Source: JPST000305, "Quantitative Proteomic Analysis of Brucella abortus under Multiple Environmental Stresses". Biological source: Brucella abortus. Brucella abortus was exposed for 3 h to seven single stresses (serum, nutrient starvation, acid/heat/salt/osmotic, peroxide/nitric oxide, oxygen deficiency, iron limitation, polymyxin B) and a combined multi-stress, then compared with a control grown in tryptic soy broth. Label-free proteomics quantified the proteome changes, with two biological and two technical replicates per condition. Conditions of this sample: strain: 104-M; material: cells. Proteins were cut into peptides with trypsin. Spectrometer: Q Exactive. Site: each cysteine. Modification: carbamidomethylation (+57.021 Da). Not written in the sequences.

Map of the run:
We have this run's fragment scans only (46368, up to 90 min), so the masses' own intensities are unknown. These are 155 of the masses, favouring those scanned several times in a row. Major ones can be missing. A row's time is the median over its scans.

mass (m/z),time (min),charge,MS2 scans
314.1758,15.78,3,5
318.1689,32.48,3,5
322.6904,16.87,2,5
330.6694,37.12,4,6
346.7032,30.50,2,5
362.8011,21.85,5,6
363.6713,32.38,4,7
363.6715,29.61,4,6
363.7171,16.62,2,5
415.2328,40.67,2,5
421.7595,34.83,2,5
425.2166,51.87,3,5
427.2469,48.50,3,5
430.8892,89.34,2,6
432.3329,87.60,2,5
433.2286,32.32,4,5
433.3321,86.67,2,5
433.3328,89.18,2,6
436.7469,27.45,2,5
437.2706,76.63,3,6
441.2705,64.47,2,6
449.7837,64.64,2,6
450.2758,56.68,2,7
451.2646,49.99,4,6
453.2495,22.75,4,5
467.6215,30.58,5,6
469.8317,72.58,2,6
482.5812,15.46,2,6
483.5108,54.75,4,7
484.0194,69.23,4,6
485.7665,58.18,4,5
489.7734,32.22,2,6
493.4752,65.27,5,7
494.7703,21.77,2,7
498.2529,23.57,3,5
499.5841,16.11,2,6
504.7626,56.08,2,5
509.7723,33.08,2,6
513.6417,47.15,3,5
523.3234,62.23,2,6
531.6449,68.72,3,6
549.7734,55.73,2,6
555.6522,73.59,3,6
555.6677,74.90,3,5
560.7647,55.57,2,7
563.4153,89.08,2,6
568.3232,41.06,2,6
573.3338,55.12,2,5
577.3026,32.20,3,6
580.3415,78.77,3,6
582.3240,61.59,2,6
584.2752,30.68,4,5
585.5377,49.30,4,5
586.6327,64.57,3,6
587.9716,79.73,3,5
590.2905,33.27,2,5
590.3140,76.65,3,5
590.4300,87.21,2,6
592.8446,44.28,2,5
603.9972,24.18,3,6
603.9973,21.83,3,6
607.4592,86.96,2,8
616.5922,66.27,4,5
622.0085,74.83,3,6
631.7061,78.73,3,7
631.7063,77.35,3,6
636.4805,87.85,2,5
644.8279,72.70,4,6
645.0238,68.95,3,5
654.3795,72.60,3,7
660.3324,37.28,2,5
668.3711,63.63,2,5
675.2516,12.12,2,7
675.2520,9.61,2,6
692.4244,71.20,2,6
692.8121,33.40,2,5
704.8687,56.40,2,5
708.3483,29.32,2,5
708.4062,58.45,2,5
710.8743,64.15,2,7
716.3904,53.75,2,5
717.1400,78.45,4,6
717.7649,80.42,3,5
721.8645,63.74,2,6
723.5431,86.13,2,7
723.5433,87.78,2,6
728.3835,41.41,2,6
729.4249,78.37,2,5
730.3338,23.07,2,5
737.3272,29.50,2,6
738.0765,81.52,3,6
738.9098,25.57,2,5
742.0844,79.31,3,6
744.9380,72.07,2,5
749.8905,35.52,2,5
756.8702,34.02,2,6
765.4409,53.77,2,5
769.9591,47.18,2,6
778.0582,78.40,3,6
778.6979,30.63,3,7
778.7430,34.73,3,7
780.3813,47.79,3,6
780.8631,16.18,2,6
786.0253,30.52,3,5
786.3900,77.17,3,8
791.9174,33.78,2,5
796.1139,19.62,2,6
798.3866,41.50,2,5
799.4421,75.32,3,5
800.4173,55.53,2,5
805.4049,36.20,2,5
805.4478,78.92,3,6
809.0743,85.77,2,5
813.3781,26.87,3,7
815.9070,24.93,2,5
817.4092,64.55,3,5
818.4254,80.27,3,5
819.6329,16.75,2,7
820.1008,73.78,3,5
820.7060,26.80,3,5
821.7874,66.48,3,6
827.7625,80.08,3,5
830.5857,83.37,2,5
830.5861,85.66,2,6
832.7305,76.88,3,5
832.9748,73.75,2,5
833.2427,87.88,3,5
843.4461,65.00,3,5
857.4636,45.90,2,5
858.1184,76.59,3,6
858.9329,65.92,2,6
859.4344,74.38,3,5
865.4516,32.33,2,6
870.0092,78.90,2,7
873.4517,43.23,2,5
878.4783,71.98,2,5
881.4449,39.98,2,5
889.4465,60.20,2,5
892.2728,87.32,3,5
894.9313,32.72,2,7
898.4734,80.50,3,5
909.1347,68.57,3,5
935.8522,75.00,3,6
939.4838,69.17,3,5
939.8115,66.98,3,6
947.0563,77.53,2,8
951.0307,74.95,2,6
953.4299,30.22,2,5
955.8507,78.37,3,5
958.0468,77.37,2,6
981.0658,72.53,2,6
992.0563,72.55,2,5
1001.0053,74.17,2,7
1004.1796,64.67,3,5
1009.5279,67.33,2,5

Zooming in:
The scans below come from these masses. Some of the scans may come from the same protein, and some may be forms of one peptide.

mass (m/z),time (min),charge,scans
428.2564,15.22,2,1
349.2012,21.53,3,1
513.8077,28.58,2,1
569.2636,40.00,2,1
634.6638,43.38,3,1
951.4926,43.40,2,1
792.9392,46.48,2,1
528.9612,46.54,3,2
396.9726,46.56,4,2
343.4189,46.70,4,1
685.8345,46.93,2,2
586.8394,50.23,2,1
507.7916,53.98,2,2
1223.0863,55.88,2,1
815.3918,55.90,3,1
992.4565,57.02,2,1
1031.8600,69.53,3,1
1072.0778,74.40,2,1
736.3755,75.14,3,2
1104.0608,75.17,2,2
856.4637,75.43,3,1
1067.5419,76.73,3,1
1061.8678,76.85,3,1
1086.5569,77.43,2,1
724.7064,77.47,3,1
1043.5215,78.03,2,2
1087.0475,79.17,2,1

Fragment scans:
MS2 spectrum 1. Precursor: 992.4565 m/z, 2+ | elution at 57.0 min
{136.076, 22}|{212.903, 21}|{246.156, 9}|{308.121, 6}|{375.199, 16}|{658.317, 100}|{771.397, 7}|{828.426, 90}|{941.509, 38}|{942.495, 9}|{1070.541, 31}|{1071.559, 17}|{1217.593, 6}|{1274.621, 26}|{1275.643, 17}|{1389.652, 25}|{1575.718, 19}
Interpreted peaks: 136.076: immonium Y, 246.156: y2, 308.121: b3, 375.199: y3, 658.317: y6, 771.397: y7, 828.426: y8, 941.509: y9, 1070.541: y10, 1217.593: y11, 1274.621: y12, 1389.652: y13, 1575.718: y15
Possible identities:
#1 SGYTGEDGFEIGLPADEAR (confidence 99%)

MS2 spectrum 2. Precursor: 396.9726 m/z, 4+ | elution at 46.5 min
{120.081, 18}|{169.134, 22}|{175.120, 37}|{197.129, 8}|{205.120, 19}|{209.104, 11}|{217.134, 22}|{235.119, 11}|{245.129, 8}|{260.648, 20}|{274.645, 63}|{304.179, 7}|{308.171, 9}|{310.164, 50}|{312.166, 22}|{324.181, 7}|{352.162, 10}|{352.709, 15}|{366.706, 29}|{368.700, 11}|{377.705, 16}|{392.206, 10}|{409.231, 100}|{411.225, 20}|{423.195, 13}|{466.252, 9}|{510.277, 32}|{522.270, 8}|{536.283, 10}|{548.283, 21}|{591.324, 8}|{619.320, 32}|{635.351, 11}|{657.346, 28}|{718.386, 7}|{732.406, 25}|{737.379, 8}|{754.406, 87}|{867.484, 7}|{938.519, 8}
Interpreted peaks: 120.081: immonium F, 169.134: a2, 175.120: y1, 197.129: b2, 205.120: y3++, 209.104: internal-HA, 217.134: internal-PF-CO, 235.119: internal-PH, 245.129: internal-PF, 308.171: internal-VHA, 324.181: b6++, 352.162: internal-DVH, 368.700: y6-H2O++, 377.705: y6++, 392.206: y3-NH3, 409.231: y3, 411.225: b4, 510.277: y4, 548.283: internal-PVDVH, 619.320: internal-PVDVHA, 657.346: y5, 718.386: b7, 737.379: y6-NH3, 754.406: y6, 867.484: y7, 938.519: y8
Possible identities:
#1 VPVDVHALPFTPHR (confidence 99%)

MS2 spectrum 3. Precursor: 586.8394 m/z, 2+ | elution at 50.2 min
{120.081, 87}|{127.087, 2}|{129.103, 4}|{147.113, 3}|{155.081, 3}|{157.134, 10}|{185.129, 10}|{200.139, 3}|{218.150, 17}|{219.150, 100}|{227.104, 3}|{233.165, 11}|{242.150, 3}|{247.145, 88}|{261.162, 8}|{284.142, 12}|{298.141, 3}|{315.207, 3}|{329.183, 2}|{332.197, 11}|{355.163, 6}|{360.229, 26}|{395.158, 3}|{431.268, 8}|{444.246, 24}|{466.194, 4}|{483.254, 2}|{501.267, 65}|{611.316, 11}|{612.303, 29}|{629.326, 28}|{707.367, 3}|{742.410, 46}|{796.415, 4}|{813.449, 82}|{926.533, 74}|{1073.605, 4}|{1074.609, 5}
Interpreted peaks: 120.081: immonium F, 127.087: internal-GP-CO, 129.103: y1-H2O, 147.113: y1, 155.081: internal-GP, 157.134: internal-LA-CO, 185.129: internal-LA, 200.139: y2-H2O, 218.150: y2, 219.150: a2, 227.104: internal-PE, 233.165: internal-FL-CO, 242.150: internal-LQ, 247.145: b2, 261.162: internal-FL, 298.141: internal-PEA, 329.183: y3-H2O, 332.197: internal-FLA, 355.163: internal-GPEA, 360.229: b3, 431.268: b4, 444.246: y4, 483.254: y5-H2O, 501.267: y5, 611.316: y6-H2O, 612.303: y6-NH3, 629.326: y6, 742.410: y7, 796.415: y8-NH3, 813.449: y8, 926.533: y9, 1073.605: y10, 1074.609: y10 isotope
Possible identities:
#1 VFLALQGPEAK (confidence 99%)

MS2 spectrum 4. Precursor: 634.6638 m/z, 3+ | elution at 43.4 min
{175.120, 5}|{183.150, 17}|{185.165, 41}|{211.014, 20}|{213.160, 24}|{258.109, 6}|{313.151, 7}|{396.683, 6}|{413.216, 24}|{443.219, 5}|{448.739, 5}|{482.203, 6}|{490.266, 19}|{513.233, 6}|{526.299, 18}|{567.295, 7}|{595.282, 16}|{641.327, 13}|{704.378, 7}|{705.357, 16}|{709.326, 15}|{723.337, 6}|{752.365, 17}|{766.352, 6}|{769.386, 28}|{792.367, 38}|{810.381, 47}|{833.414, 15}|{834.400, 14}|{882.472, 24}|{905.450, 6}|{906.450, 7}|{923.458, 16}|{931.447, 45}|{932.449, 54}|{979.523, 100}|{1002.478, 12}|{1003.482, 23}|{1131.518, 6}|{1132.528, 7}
Interpreted peaks: 396.683: b8-H2O++, 413.216: y3, 482.203: b5, 490.266: y8++, 526.299: y4, 567.295: b11++, 595.282: b6, 641.327: y5, 704.378: internal-PLQDLH, 709.326: b7, 752.365: y6-NH3, 769.386: y6, 792.367: b8-H2O, 810.381: b8, 882.472: y7, 905.450: b9-H2O, 906.450: b9-H2O isotope, 923.458: b9, 979.523: y8, 1003.482: b10-NH3
Possible identities:
#1 GDTAHLNTLPLQDLHEK (confidence 99%)
Likely co-fragmented peptide: VLEDPSQEAPEYVHMR [z=3] - 175.120: y1, 213.160: b2, 443.219: y3, 834.400: y6, 931.447: y7, 1002.478: y8

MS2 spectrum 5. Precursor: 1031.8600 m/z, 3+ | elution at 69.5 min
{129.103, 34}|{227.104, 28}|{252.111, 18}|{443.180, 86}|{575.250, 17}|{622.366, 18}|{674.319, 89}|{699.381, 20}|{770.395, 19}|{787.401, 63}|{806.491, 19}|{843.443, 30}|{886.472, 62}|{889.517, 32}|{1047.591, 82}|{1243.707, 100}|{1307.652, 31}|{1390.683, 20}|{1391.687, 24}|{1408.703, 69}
Interpreted peaks: 129.103: y1-H2O, 227.104: internal-PE, 443.180: internal-PETD, 622.366: y12++, 843.443: y16++, 889.517: y8, 1047.591: y10, 1243.707: y12, 1307.652: b12, 1390.683: y26++, 1391.687: b13-NH3, 1408.703: b13
Possible identities:
#1 LEAGLCLHGQDITPETDPVSAGLTWAITK (confidence 60%)

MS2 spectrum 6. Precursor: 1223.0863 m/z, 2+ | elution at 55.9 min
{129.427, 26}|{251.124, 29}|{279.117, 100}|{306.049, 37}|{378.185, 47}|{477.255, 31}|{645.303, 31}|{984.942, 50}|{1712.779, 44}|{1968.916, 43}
Interpreted peaks: 251.124: a2, 279.117: b2, 378.185: b3, 477.255: b4, 645.303: b6-NH3
Possible identities:
#1 FMVVANAGNADADIEHLNEAASGK isolated at M+1 (confidence 55%)

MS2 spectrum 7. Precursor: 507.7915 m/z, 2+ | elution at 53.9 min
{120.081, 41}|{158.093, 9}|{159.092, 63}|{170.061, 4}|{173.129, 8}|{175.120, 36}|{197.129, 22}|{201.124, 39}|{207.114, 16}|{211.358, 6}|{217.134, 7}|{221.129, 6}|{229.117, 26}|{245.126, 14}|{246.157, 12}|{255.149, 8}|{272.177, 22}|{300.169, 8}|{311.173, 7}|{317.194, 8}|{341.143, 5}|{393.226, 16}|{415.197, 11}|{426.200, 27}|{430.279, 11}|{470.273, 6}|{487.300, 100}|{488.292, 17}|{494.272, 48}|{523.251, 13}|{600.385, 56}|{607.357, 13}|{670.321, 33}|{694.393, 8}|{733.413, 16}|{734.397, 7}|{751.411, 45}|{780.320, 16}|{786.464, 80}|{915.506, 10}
Interpreted peaks: 158.093: y1-NH3, 159.092: immonium W, 175.120: y1, 201.124: a2, 229.117: b2, 246.157: y2, 300.169: y3-NH3, 317.194: y3, 415.197: b3, 430.279: y4, 470.273: y5-NH3, 487.300: y5, 600.385: y6, 751.411: b7-H2O, 786.464: y7, 915.506: y8
Possible identities:
#1 VEWIGLAAR (confidence 99%)

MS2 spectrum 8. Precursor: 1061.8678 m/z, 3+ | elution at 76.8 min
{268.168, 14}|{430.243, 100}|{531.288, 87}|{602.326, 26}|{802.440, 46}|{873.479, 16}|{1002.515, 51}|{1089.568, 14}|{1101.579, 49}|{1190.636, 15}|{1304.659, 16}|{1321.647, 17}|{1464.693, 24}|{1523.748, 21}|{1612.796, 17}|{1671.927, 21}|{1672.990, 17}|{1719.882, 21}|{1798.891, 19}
Interpreted peaks: 268.168: internal-PVA, 430.243: y4, 531.288: y5, 602.326: y6, 802.440: y8, 873.479: y9, 1002.515: y10, 1101.579: y11, 1304.659: y13-NH3, 1464.693: b16, 1523.748: y15, 1719.882: y17
Possible identities:
#1 QIGTVTSGGFGPSAGFPVAMGYVEASLATPGTR (confidence 90%)

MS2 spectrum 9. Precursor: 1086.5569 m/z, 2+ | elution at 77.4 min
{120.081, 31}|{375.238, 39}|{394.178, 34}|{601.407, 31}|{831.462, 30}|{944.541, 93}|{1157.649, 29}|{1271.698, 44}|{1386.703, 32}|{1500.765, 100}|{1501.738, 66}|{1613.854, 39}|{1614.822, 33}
Interpreted peaks: 120.081: immonium F, 375.238: y3, 394.178: b3-H2O, 601.407: y5, 831.462: y7, 944.541: y8, 1157.649: y11, 1271.698: y12, 1386.703: y13, 1500.765: y14, 1613.854: y15
Possible identities:
#1 YTFFLNDNGGVLDDLIVTR (confidence 99%)

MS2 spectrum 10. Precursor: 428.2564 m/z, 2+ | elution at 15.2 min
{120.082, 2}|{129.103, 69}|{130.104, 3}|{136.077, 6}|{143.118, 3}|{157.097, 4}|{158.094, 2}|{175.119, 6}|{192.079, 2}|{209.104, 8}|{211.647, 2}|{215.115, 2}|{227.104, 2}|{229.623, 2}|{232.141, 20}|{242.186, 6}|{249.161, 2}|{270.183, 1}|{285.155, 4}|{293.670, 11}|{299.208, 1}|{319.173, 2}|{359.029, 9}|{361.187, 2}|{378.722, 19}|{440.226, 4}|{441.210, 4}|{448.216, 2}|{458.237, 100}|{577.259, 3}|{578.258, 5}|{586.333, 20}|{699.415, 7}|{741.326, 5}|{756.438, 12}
Interpreted peaks: 129.103: a2, 157.097: b2, 158.094: y1-NH3, 175.119: y1, 215.115: y2-NH3, 227.104: internal-PE, 229.623: y4++, 232.141: y2, 242.186: a3, 270.183: b3, 285.155: y5-NH3++, 293.670: y5++, 299.208: internal-GLK, 361.187: y3, 378.722: y7++, 440.226: y4-H2O, 441.210: y4-NH3, 458.237: y4, 586.333: y5, 699.415: y6, 756.438: y7
Possible identities:
#1 VGLKPEGR (confidence 99%)

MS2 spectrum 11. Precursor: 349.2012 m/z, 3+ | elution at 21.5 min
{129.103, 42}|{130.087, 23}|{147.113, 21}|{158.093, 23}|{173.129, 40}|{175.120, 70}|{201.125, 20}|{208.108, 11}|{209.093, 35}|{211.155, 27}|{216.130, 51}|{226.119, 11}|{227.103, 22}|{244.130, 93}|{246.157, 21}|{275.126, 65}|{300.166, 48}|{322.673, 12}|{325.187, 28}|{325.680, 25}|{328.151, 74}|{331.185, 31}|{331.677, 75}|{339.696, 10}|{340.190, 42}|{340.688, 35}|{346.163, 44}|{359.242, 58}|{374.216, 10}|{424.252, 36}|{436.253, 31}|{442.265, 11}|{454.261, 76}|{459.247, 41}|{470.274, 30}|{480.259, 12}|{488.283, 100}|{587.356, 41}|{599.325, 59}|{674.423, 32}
Interpreted peaks: 158.093: y1-NH3, 175.120: y1, 246.157: y2, 275.126: b2, 328.151: b3-H2O, 346.163: b3, 359.242: y3, 459.247: b4, 470.274: y4-H2O, 488.283: y4, 587.356: y5
Possible identities:
#1 HHAIVELAR (confidence 99%)

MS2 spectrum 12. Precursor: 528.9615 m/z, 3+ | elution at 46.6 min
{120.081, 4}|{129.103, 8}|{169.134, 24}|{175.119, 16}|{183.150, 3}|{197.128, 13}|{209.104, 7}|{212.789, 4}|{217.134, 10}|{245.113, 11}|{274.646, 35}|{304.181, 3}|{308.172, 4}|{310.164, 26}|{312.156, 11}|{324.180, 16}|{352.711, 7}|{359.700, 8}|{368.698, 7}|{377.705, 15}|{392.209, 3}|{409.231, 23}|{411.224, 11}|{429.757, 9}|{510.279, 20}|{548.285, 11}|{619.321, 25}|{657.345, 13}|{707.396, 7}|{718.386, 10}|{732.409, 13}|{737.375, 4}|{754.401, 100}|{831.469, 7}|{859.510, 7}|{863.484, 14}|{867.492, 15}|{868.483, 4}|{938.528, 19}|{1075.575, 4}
Same neutral mass as scan 2, in a different charge state and at about the same time. The peaks in common include that scan's y1, y3, y4, y5, y6, y6++, y7 and y8.
Interpreted peaks: 120.081: immonium F, 169.134: a2, 175.119: y1, 197.128: b2, 209.104: internal-HA, 308.172: internal-VHA, 312.156: internal-PVD, 324.180: b6++, 359.700: b7++, 368.698: y6-H2O++, 377.705: y6++, 392.209: y3-NH3, 409.231: y3, 411.224: b4, 510.279: y4, 548.285: internal-PVDVH, 619.321: internal-PVDVHA, 657.345: y5, 718.386: b7, 737.375: y6-NH3, 754.401: y6, 831.469: b8, 867.492: y7, 938.528: y8
Possible identities:
#1 VPVDVHALPFTPHR (confidence 99%)

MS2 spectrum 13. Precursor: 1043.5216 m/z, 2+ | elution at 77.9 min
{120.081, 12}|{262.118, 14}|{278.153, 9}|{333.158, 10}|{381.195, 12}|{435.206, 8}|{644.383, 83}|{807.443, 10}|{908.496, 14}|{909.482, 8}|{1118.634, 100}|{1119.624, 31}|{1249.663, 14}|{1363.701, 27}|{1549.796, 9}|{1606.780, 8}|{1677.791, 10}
Interpreted peaks: 120.081: immonium F, 262.118: b3, 278.153: y2, 333.158: internal-GGFA, 644.383: y6, 807.443: y7, 908.496: y8, 1118.634: y10, 1249.663: y11, 1363.701: y12, 1549.796: y13
Possible identities:
#1 FGGFAGWNMPITYPLGVMK (confidence 99%)

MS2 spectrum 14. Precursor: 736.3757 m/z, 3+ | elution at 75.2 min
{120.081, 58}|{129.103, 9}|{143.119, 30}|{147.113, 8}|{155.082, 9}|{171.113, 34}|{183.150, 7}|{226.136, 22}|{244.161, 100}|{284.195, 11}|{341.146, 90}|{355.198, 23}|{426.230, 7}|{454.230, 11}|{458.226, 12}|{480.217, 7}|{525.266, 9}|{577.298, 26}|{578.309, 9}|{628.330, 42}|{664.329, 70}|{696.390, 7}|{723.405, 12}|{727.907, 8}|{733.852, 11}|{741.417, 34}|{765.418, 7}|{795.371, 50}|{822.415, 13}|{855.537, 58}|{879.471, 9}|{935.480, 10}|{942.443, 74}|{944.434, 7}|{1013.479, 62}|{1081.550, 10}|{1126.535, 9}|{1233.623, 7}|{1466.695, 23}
Interpreted peaks: 120.081: immonium F, 129.103: y1-H2O, 143.119: a2, 147.113: y1, 155.082: internal-PG, 171.113: b2, 244.161: y2, 284.195: b3, 341.146: internal-PGAD, 355.198: y3-H2O, 454.230: internal-PGADL, 525.266: internal-PGADLA, 577.298: y5, 628.330: b7, 664.329: y6, 723.405: b8-H2O, 733.852: y14++, 741.417: b8, 795.371: y7, 942.443: y8, 1013.479: y9, 1081.550: b12, 1466.695: y14
Possible identities:
#1 AVITDAGLPGADLAFMSGFEPK (confidence 99%)

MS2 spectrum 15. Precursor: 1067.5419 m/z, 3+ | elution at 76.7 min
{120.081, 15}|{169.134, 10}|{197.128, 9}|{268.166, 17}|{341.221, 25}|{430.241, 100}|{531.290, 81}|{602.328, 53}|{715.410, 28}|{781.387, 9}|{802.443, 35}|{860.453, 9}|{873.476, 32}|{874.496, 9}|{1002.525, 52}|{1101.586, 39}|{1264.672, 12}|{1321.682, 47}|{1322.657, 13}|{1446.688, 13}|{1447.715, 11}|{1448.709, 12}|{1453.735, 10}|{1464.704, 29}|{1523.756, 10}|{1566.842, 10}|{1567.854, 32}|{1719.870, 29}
Interpreted peaks: 120.081: immonium F, 169.134: internal-PV-CO, 197.128: internal-PV, 268.166: internal-PVA, 430.241: y4, 531.290: y5, 602.328: y6, 715.410: y7, 802.443: y8, 873.476: y9, 1002.525: y10, 1101.586: y11, 1264.672: y12, 1321.682: y13, 1446.688: b16-H2O, 1464.704: b16
Possible identities:
#1 QIGTVTSGGFGPSAGFPVAM(ox)GYVEASLATPGTR isolated at M+1 (confidence 85%)

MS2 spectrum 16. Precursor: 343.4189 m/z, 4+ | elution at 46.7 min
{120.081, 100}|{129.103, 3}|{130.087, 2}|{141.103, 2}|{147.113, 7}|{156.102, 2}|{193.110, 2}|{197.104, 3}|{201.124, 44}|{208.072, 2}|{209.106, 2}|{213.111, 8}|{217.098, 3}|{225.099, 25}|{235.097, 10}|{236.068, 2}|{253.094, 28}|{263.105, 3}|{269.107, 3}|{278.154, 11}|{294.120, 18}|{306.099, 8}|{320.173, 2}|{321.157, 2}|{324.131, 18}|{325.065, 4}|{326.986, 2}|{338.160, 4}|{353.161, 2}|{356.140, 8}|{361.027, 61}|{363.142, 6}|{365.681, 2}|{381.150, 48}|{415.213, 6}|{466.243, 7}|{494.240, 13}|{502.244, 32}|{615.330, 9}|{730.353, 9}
Interpreted peaks: 120.081: immonium F, 129.103: y1-H2O, 130.087: y1-NH3, 147.113: y1, 201.124: internal-IS, 225.099: a2, 253.094: b2, 263.105: internal-FD, 269.107: internal-HM, 278.154: y2, 321.157: b6++, 324.131: b3, 356.140: internal-SHM, 363.142: b4-H2O, 365.681: y6++, 381.150: b4, 415.213: y3, 466.243: a5, 494.240: b5, 502.244: y4, 615.330: y5, 730.353: y6
Possible identities:
#1 DHAGLFDISHMK (confidence 99%)

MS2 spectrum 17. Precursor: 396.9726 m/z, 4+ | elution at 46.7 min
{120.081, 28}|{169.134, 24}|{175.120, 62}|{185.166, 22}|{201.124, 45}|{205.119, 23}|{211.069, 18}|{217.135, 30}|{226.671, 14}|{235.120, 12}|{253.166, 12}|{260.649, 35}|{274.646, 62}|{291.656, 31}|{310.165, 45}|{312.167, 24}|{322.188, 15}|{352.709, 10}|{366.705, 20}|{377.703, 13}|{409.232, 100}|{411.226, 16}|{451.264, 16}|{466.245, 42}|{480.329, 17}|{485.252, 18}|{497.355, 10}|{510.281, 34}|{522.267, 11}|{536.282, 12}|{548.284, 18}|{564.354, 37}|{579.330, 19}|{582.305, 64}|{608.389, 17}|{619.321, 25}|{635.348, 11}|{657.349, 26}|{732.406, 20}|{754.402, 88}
Same precursor as scan 2 and at about the same time. Shared peaks include that scan's b4, y1, y3, y3++, y4, y5, y6 and y6++.
Interpreted peaks: 120.081: immonium F, 169.134: a2, 175.120: y1, 205.119: y3++, 377.703: y6++, 409.232: y3, 411.226: b4, 510.281: y4, 548.284: internal-PVDVH, 619.321: internal-PVDVHA, 657.349: y5, 754.402: y6
Possible identities:
#1 VPVDVHALPFTPHR (confidence 90%)
Likely co-fragmented peptide: LRPLQIGSFR [z=3] - 322.188: y2, 466.245: y4, 480.329: b4, 579.330: y5, 608.389: b5

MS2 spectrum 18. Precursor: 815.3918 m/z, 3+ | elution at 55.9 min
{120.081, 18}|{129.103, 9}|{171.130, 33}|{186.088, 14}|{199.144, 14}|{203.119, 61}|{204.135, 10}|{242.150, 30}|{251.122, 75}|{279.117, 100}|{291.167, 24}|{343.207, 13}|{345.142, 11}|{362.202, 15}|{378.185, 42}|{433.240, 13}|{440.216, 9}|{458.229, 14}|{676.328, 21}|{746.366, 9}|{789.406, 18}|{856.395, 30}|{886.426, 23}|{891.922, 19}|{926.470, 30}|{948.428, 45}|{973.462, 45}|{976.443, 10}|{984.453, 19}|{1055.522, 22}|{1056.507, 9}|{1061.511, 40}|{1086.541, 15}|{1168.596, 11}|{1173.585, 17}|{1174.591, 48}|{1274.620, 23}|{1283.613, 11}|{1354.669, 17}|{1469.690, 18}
Interpreted peaks: 120.081: immonium F, 129.103: y1-H2O, 186.088: internal-AN, 199.144: internal-VV, 204.135: y2, 251.122: a2, 279.117: b2, 291.167: y3, 362.202: y4, 378.185: b3, 433.240: y5, 676.328: y7, 789.406: y8, 856.395: y17++, 886.426: b9-H2O, 891.922: y18++, 926.470: y9, 984.453: y20++, 1055.522: y10, 1168.596: y11, 1283.613: y12, 1354.669: y13, 1469.690: y14
Possible identities:
#1 FMVVANAGNADADIEHLNEAASGK (confidence 99%)

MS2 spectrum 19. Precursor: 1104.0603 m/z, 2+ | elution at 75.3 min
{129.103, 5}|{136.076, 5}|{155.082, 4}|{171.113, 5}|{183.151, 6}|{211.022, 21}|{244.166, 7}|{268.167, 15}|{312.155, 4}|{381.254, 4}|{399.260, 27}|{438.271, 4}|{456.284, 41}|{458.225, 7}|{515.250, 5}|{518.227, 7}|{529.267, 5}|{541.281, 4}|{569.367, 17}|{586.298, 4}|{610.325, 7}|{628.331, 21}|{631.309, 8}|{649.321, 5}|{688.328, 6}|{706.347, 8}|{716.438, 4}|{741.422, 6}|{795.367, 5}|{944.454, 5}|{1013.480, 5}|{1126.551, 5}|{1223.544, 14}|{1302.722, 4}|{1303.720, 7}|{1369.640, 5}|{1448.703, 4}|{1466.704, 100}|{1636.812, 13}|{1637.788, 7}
Same neutral mass as scan 14, at another charge and at about the same time. Shared peaks include scan 14's b2, b7, b8, y2, y7, y9 and y14.
Interpreted peaks: 129.103: y1-H2O, 155.082: internal-PG, 171.113: b2, 244.166: y2, 268.167: internal-GLP, 610.325: b7-H2O, 628.331: b7, 741.422: b8, 795.367: y7, 1013.480: y9, 1126.551: y10, 1369.640: y13, 1448.703: y14-H2O, 1466.704: y14, 1636.812: y16
Possible identities:
#1 AVITDAGLPGADLAFMSGFEPK (confidence 90%)

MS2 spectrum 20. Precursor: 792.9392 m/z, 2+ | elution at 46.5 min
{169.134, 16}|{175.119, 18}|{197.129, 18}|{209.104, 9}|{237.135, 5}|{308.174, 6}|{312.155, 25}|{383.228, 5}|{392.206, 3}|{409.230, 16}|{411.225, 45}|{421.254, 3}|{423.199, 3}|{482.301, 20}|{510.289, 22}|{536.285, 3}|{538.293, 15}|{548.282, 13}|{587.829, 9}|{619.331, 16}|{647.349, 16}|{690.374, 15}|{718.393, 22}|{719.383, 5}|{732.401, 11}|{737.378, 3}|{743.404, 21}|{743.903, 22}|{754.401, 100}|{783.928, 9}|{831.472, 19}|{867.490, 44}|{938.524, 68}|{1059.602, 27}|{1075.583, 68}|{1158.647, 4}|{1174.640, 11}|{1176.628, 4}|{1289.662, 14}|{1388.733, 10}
The same neutral mass as scan 12, in a different charge state and at about the same time. Recurring here: that scan's b4, b7, b8, y1, y3, y6, y7 and y8.
Interpreted peaks: 169.134: a2, 175.119: y1, 197.129: b2, 209.104: internal-HA, 237.135: internal-VH, 308.174: internal-VHA, 312.155: internal-PVD, 383.228: a4, 392.206: y3-NH3, 409.230: y3, 411.225: b4, 421.254: internal-VHAL, 423.199: internal-DVHA, 510.289: b5, 538.293: b10++, 548.282: internal-PVDVH, 587.829: y10++, 647.349: b6, 718.393: b7, 737.378: y6-NH3, 743.404: y13++, 743.903: y13++ isotope, 754.401: y6, 783.928: prec-H2O++, 831.472: b8, 867.490: y7, 938.524: y8, 1075.583: b10, 1158.647: b11-H2O, 1174.640: y10, 1176.628: b11, 1289.662: y11, 1388.733: y12
Possible identities:
#1 VPVDVHALPFTPHR (confidence 99%)

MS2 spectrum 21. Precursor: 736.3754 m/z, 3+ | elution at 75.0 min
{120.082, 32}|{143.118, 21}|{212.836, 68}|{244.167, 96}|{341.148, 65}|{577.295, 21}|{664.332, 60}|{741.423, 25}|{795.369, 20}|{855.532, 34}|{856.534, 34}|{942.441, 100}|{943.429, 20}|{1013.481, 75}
The same precursor as scan 14 and at about the same time. Recurring here: that scan's b8, y2, y5, y6, y7, y8 and y9.
Interpreted peaks: 120.082: immonium F, 143.118: a2, 244.167: y2, 341.148: internal-PGAD, 577.295: y5, 664.332: y6, 741.423: b8, 795.369: y7, 942.441: y8, 1013.481: y9
Possible identities:
#1 AVITDAGLPGADLAFMSGFEPK (confidence 90%)

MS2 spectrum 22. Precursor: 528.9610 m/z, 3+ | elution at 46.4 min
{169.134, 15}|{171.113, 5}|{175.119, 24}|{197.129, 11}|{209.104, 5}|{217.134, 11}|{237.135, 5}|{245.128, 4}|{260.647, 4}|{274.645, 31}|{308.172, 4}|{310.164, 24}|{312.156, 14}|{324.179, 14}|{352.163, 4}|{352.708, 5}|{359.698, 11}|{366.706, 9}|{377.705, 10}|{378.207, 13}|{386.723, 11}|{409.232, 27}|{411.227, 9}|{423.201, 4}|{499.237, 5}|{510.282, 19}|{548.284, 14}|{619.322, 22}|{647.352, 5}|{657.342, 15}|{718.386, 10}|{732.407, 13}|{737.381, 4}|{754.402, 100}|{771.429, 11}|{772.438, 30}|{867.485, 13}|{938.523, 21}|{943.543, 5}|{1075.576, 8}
The same neutral mass as scan 2, in a different charge state and at about the same time. Shared peaks include scan 2's y1, y3, y4, y5, y6, y6++, y7 and y8.
Interpreted peaks: 169.134: a2, 175.119: y1, 197.129: b2, 209.104: internal-HA, 217.134: internal-PF-CO, 237.135: internal-VH, 245.128: internal-PF, 308.172: internal-VHA, 312.156: internal-PVD, 324.179: b6++, 352.163: internal-DVH, 359.698: b7++, 377.705: y6++, 409.232: y3, 411.227: b4, 423.201: internal-DVHA, 510.282: y4, 548.284: internal-PVDVH, 619.322: internal-PVDVHA, 647.352: b6, 657.342: y5, 718.386: b7, 737.381: y6-NH3, 754.402: y6, 867.485: y7, 938.523: y8
Possible identities:
#1 VPVDVHALPFTPHR (confidence 99%)

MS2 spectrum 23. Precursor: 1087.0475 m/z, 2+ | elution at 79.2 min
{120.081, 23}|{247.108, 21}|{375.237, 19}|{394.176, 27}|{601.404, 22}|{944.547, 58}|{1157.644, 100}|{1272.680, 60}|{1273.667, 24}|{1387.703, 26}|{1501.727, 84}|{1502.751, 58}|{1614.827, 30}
Compared with scan 9, the neutral mass is about 0.98 Da heavier. Recurring here: scan 9's y3, y5, y8 and y11. Shifted by that mass: scan 9's y12 to 1272.680, y13 to 1387.703, y14 to 1501.727, y15 to 1614.827.
Interpreted peaks: 120.081: immonium F, 247.108: b2-H2O, 375.237: y3, 394.176: b3-H2O, 601.404: y5, 944.547: y8, 1157.644: y11, 1272.680: y12, 1387.703: y13, 1501.727: y14, 1614.827: y15
Possible identities:
#1 YTFFLNDN(deam)GGVLDDLIVTR (confidence 90%)

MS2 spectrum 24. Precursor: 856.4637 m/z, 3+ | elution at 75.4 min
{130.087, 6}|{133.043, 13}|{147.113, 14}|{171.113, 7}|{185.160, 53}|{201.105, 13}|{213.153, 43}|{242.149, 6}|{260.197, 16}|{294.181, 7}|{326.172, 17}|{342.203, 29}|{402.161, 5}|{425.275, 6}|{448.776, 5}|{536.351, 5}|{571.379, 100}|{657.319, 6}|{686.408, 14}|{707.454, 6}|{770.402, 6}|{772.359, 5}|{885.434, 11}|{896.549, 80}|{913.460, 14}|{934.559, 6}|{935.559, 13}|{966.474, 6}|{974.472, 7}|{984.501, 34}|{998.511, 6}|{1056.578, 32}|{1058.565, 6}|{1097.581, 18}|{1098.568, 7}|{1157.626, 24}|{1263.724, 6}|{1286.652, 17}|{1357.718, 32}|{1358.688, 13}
Interpreted peaks: 130.087: y1-NH3, 133.043: immonium C(cam), 147.113: y1, 260.197: y2, 326.172: internal-PLD, 342.203: b3, 425.275: internal-PTIL, 448.776: y8++, 571.379: y5, 686.408: y6, 896.549: y8, 913.460: b10, 984.501: b11, 1056.578: y9, 1097.581: b12, 1157.626: y10, 1286.652: y11, 1357.718: y12
Possible identities:
#1 LVEVSGADAAALLAETCPLDPTILK (confidence 99%)

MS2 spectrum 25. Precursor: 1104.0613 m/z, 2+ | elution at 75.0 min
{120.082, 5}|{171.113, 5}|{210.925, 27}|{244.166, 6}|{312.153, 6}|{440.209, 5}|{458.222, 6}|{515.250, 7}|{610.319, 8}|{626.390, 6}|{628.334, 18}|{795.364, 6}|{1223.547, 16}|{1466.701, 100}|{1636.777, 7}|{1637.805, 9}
The same precursor as scan 19 and at about the same time. The peaks in common include scan 19's b2, b7, y2, y7, y14 and y16.
Interpreted peaks: 120.082: immonium F, 171.113: b2, 244.166: y2, 610.319: b7-H2O, 628.334: b7, 795.364: y7, 1466.701: y14, 1636.777: y16
Possible identities:
#1 AVITDAGLPGADLAFMSGFEPK (confidence 90%)

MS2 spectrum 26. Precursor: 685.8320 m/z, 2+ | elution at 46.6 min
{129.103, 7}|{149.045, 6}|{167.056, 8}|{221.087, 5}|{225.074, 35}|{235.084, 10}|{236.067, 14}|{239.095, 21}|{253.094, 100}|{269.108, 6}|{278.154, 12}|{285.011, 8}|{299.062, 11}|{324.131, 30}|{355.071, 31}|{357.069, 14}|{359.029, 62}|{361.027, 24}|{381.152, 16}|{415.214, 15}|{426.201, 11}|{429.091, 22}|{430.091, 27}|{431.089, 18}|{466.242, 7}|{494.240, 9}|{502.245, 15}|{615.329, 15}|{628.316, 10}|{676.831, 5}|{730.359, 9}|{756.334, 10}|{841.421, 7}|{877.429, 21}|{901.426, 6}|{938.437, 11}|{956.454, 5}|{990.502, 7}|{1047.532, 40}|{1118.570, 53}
Same neutral mass as scan 16, at another charge and at about the same time. Recurring here: that scan's b3, b4, b5, y2, y3, y4, y5 and y6.
Interpreted peaks: 129.103: y1-H2O, 235.084: b2-H2O, 253.094: b2, 269.108: internal-HM, 278.154: y2, 324.131: b3, 381.152: b4, 415.214: y3, 466.242: a5, 494.240: b5, 502.245: y4, 615.329: y5, 628.316: y11++, 676.831: prec-H2O++, 730.359: y6, 756.334: b7, 877.429: y7, 938.437: b9-H2O, 956.454: b9, 990.502: y8, 1047.532: y9, 1118.570: y10
Possible identities:
#1 DHAGLFDISHMK (confidence 99%)

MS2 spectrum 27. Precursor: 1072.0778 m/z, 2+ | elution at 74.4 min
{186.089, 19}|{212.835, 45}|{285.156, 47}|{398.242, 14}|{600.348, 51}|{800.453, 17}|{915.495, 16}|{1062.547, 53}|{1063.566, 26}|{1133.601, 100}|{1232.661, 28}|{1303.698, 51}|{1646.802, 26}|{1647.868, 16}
Interpreted peaks: 186.089: b2, 285.156: b3, 398.242: b4, 600.348: y5, 800.453: y7, 915.495: y8, 1062.547: y9, 1063.566: prec-NH3++, 1133.601: y10, 1232.661: y11, 1303.698: y12
Possible identities:
#1 GQVLVDDLAVAFDVTPQTVR (confidence 99%)

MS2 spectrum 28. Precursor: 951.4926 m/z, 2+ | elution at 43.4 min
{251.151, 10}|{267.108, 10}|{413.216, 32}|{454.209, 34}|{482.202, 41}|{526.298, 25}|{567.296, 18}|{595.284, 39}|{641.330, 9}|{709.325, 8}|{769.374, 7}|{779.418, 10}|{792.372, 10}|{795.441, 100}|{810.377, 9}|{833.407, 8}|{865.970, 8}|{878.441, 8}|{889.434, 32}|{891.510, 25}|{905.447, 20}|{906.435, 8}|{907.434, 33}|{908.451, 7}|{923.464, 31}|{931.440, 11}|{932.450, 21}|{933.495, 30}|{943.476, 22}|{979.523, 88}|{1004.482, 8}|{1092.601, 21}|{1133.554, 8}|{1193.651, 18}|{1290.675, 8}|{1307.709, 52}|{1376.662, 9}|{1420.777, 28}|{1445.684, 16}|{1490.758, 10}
The same neutral mass as scan 4, at another charge and at about the same time. Recurring here: scan 4's b8, b9, b11++, y3, y4, y5, y6 and y8.
Interpreted peaks: 251.151: internal-HL, 267.108: internal-HE, 413.216: y3, 482.202: b5, 526.298: y4, 567.296: b11++, 595.284: b6, 641.330: y5, 709.325: b7, 769.374: y6, 779.418: y13++, 792.372: b8-H2O, 810.377: b8, 878.441: b16++, 905.447: b9-H2O, 906.435: b9-NH3, 923.464: b9, 979.523: y8, 1092.601: y9, 1193.651: y10, 1290.675: y11-NH3, 1307.709: y11, 1376.662: b13, 1420.777: y12
Possible identities:
#1 GDTAHLNTLPLQDLHEK (confidence 99%)

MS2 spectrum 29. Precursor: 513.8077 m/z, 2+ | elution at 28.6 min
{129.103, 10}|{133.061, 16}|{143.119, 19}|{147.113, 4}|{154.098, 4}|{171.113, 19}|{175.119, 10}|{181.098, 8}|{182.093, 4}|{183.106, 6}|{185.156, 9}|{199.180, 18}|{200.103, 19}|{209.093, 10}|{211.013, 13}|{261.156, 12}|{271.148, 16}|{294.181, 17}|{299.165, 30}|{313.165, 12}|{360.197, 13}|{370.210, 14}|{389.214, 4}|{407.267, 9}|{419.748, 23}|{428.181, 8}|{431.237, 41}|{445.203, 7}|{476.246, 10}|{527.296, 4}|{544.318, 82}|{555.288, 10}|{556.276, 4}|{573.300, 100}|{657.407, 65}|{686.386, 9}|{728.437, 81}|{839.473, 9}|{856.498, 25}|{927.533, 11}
Interpreted peaks: 143.119: a2, 171.113: b2, 175.119: y1, 200.103: internal-AQ, 360.197: y3, 370.210: b4, 431.237: y4, 527.296: y5-NH3, 544.318: y5, 657.407: y6, 728.437: y7, 839.473: y8-NH3, 856.498: y8, 927.533: y9
Possible identities:
#1 VAQAIIANAR (confidence 99%)
Likely co-fragmented peptide: EPIIPSGANK [z=2] - 147.113: y1, 261.156: y2, 389.214: y4, 476.246: y5, 573.300: y6, 686.386: y7

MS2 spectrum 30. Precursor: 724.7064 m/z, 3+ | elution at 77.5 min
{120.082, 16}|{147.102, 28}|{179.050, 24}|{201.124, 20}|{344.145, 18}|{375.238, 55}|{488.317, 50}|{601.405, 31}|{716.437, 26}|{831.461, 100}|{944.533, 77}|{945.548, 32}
Same neutral mass as scan 9, at another charge and at about the same time. Shared peaks include scan 9's y3, y5, y7 and y8.
Interpreted peaks: 120.082: immonium F, 201.124: internal-VT, 344.145: internal-LDD, 375.238: y3, 488.317: y4, 601.405: y5, 716.437: y6, 831.461: y7, 944.533: y8
Possible identities:
#1 YTFFLNDNGGVLDDLIVTR (confidence 90%)

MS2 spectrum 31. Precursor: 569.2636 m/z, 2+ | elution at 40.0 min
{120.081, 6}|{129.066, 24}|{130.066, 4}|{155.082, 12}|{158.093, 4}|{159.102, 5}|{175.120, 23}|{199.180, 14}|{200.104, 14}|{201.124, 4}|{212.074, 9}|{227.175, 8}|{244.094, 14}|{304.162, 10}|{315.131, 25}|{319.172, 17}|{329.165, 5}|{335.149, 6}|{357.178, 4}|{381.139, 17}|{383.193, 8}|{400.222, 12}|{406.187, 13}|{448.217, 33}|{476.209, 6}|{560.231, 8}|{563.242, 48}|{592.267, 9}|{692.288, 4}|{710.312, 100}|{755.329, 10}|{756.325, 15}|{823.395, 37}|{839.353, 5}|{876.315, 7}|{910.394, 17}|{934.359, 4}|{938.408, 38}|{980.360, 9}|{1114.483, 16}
Interpreted peaks: 120.081: immonium F, 129.066: b2, 158.093: y1-NH3, 175.120: y1, 200.104: b3, 244.094: internal-GAD, 315.131: b4, 319.172: y3, 357.178: internal-GADL, 448.217: y4, 563.242: y5, 710.312: y6, 823.395: y7
Possible identities:
#1 AGADLFDESGR (confidence 99%)

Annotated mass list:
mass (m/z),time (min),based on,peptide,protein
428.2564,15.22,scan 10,VGLKPEGR,gcvT
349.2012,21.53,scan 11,HHAIVELAR,glpR
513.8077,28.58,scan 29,VAQAIIANAR,glpR
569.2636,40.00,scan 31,AGADLFDESGR,gcvT
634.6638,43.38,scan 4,GDTAHLNTLPLQDLHEK,gcvT
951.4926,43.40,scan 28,GDTAHLNTLPLQDLHEK,gcvT
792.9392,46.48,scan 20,VPVDVHALPFTPHR,gcvT
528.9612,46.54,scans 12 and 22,VPVDVHALPFTPHR,gcvT
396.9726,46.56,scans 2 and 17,VPVDVHALPFTPHR,gcvT
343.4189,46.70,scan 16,DHAGLFDISHMK,gcvT
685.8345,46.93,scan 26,DHAGLFDISHMK,gcvT
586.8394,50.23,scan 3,VFLALQGPEAK,gcvT
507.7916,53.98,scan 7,VEWIGLAAR,gcvT
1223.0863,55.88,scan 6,FMVVANAGNADADIEHLNEAASGK isolated at M+1 (uncertain),"gcvT, if the peptide is right"
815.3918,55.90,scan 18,FMVVANAGNADADIEHLNEAASGK,gcvT
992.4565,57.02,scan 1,SGYTGEDGFEIGLPADEAR,gcvT
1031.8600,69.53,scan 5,LEAGLCLHGQDITPETDPVSAGLTWAITK (uncertain),"gcvT, if the peptide is right"
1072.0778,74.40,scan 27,GQVLVDDLAVAFDVTPQTVR,glpR
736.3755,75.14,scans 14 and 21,AVITDAGLPGADLAFMSGFEPK,gcvT
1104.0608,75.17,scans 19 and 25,AVITDAGLPGADLAFMSGFEPK,gcvT
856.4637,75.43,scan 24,LVEVSGADAAALLAETCPLDPTILK,gcvT
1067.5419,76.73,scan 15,QIGTVTSGGFGPSAGFPVAM(ox)GYVEASLATPGTR isolated at M+1,gcvT
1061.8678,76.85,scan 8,QIGTVTSGGFGPSAGFPVAMGYVEASLATPGTR,gcvT
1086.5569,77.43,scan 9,YTFFLNDNGGVLDDLIVTR,gcvT
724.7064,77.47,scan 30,YTFFLNDNGGVLDDLIVTR,gcvT
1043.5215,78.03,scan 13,FGGFAGWNMPITYPLGVMK,gcvT
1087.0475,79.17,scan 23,YTFFLNDN(deam)GGVLDDLIVTR,gcvT

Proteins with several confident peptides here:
- Scans 1, 2, 3, 4, 7, 8, 9, 10, 12, 13, 14, 15, 16, 17, 18, 19, 20, 21, 22, 23, 24, 25, 26, 28, 30 and 31: 14 peptides of aminomethyltransferase (gcvT, Q578L1). These scans cover residues 2-18, 23-41, 48-84, 90-108, 114-137, 147-179, 187-205, 217-225, 285-292, 297-340 and 350-363 of its 367 residues. Scans 5 and 6 may belong here too.
- Scans 11, 27 and 29: 3 peptides of GlpR, glycerol-3-phosphate transcriptional regulator (glpR, Q57FH9). These scans cover residues 7-15, 18-37 and 191-200 of its 263 residues.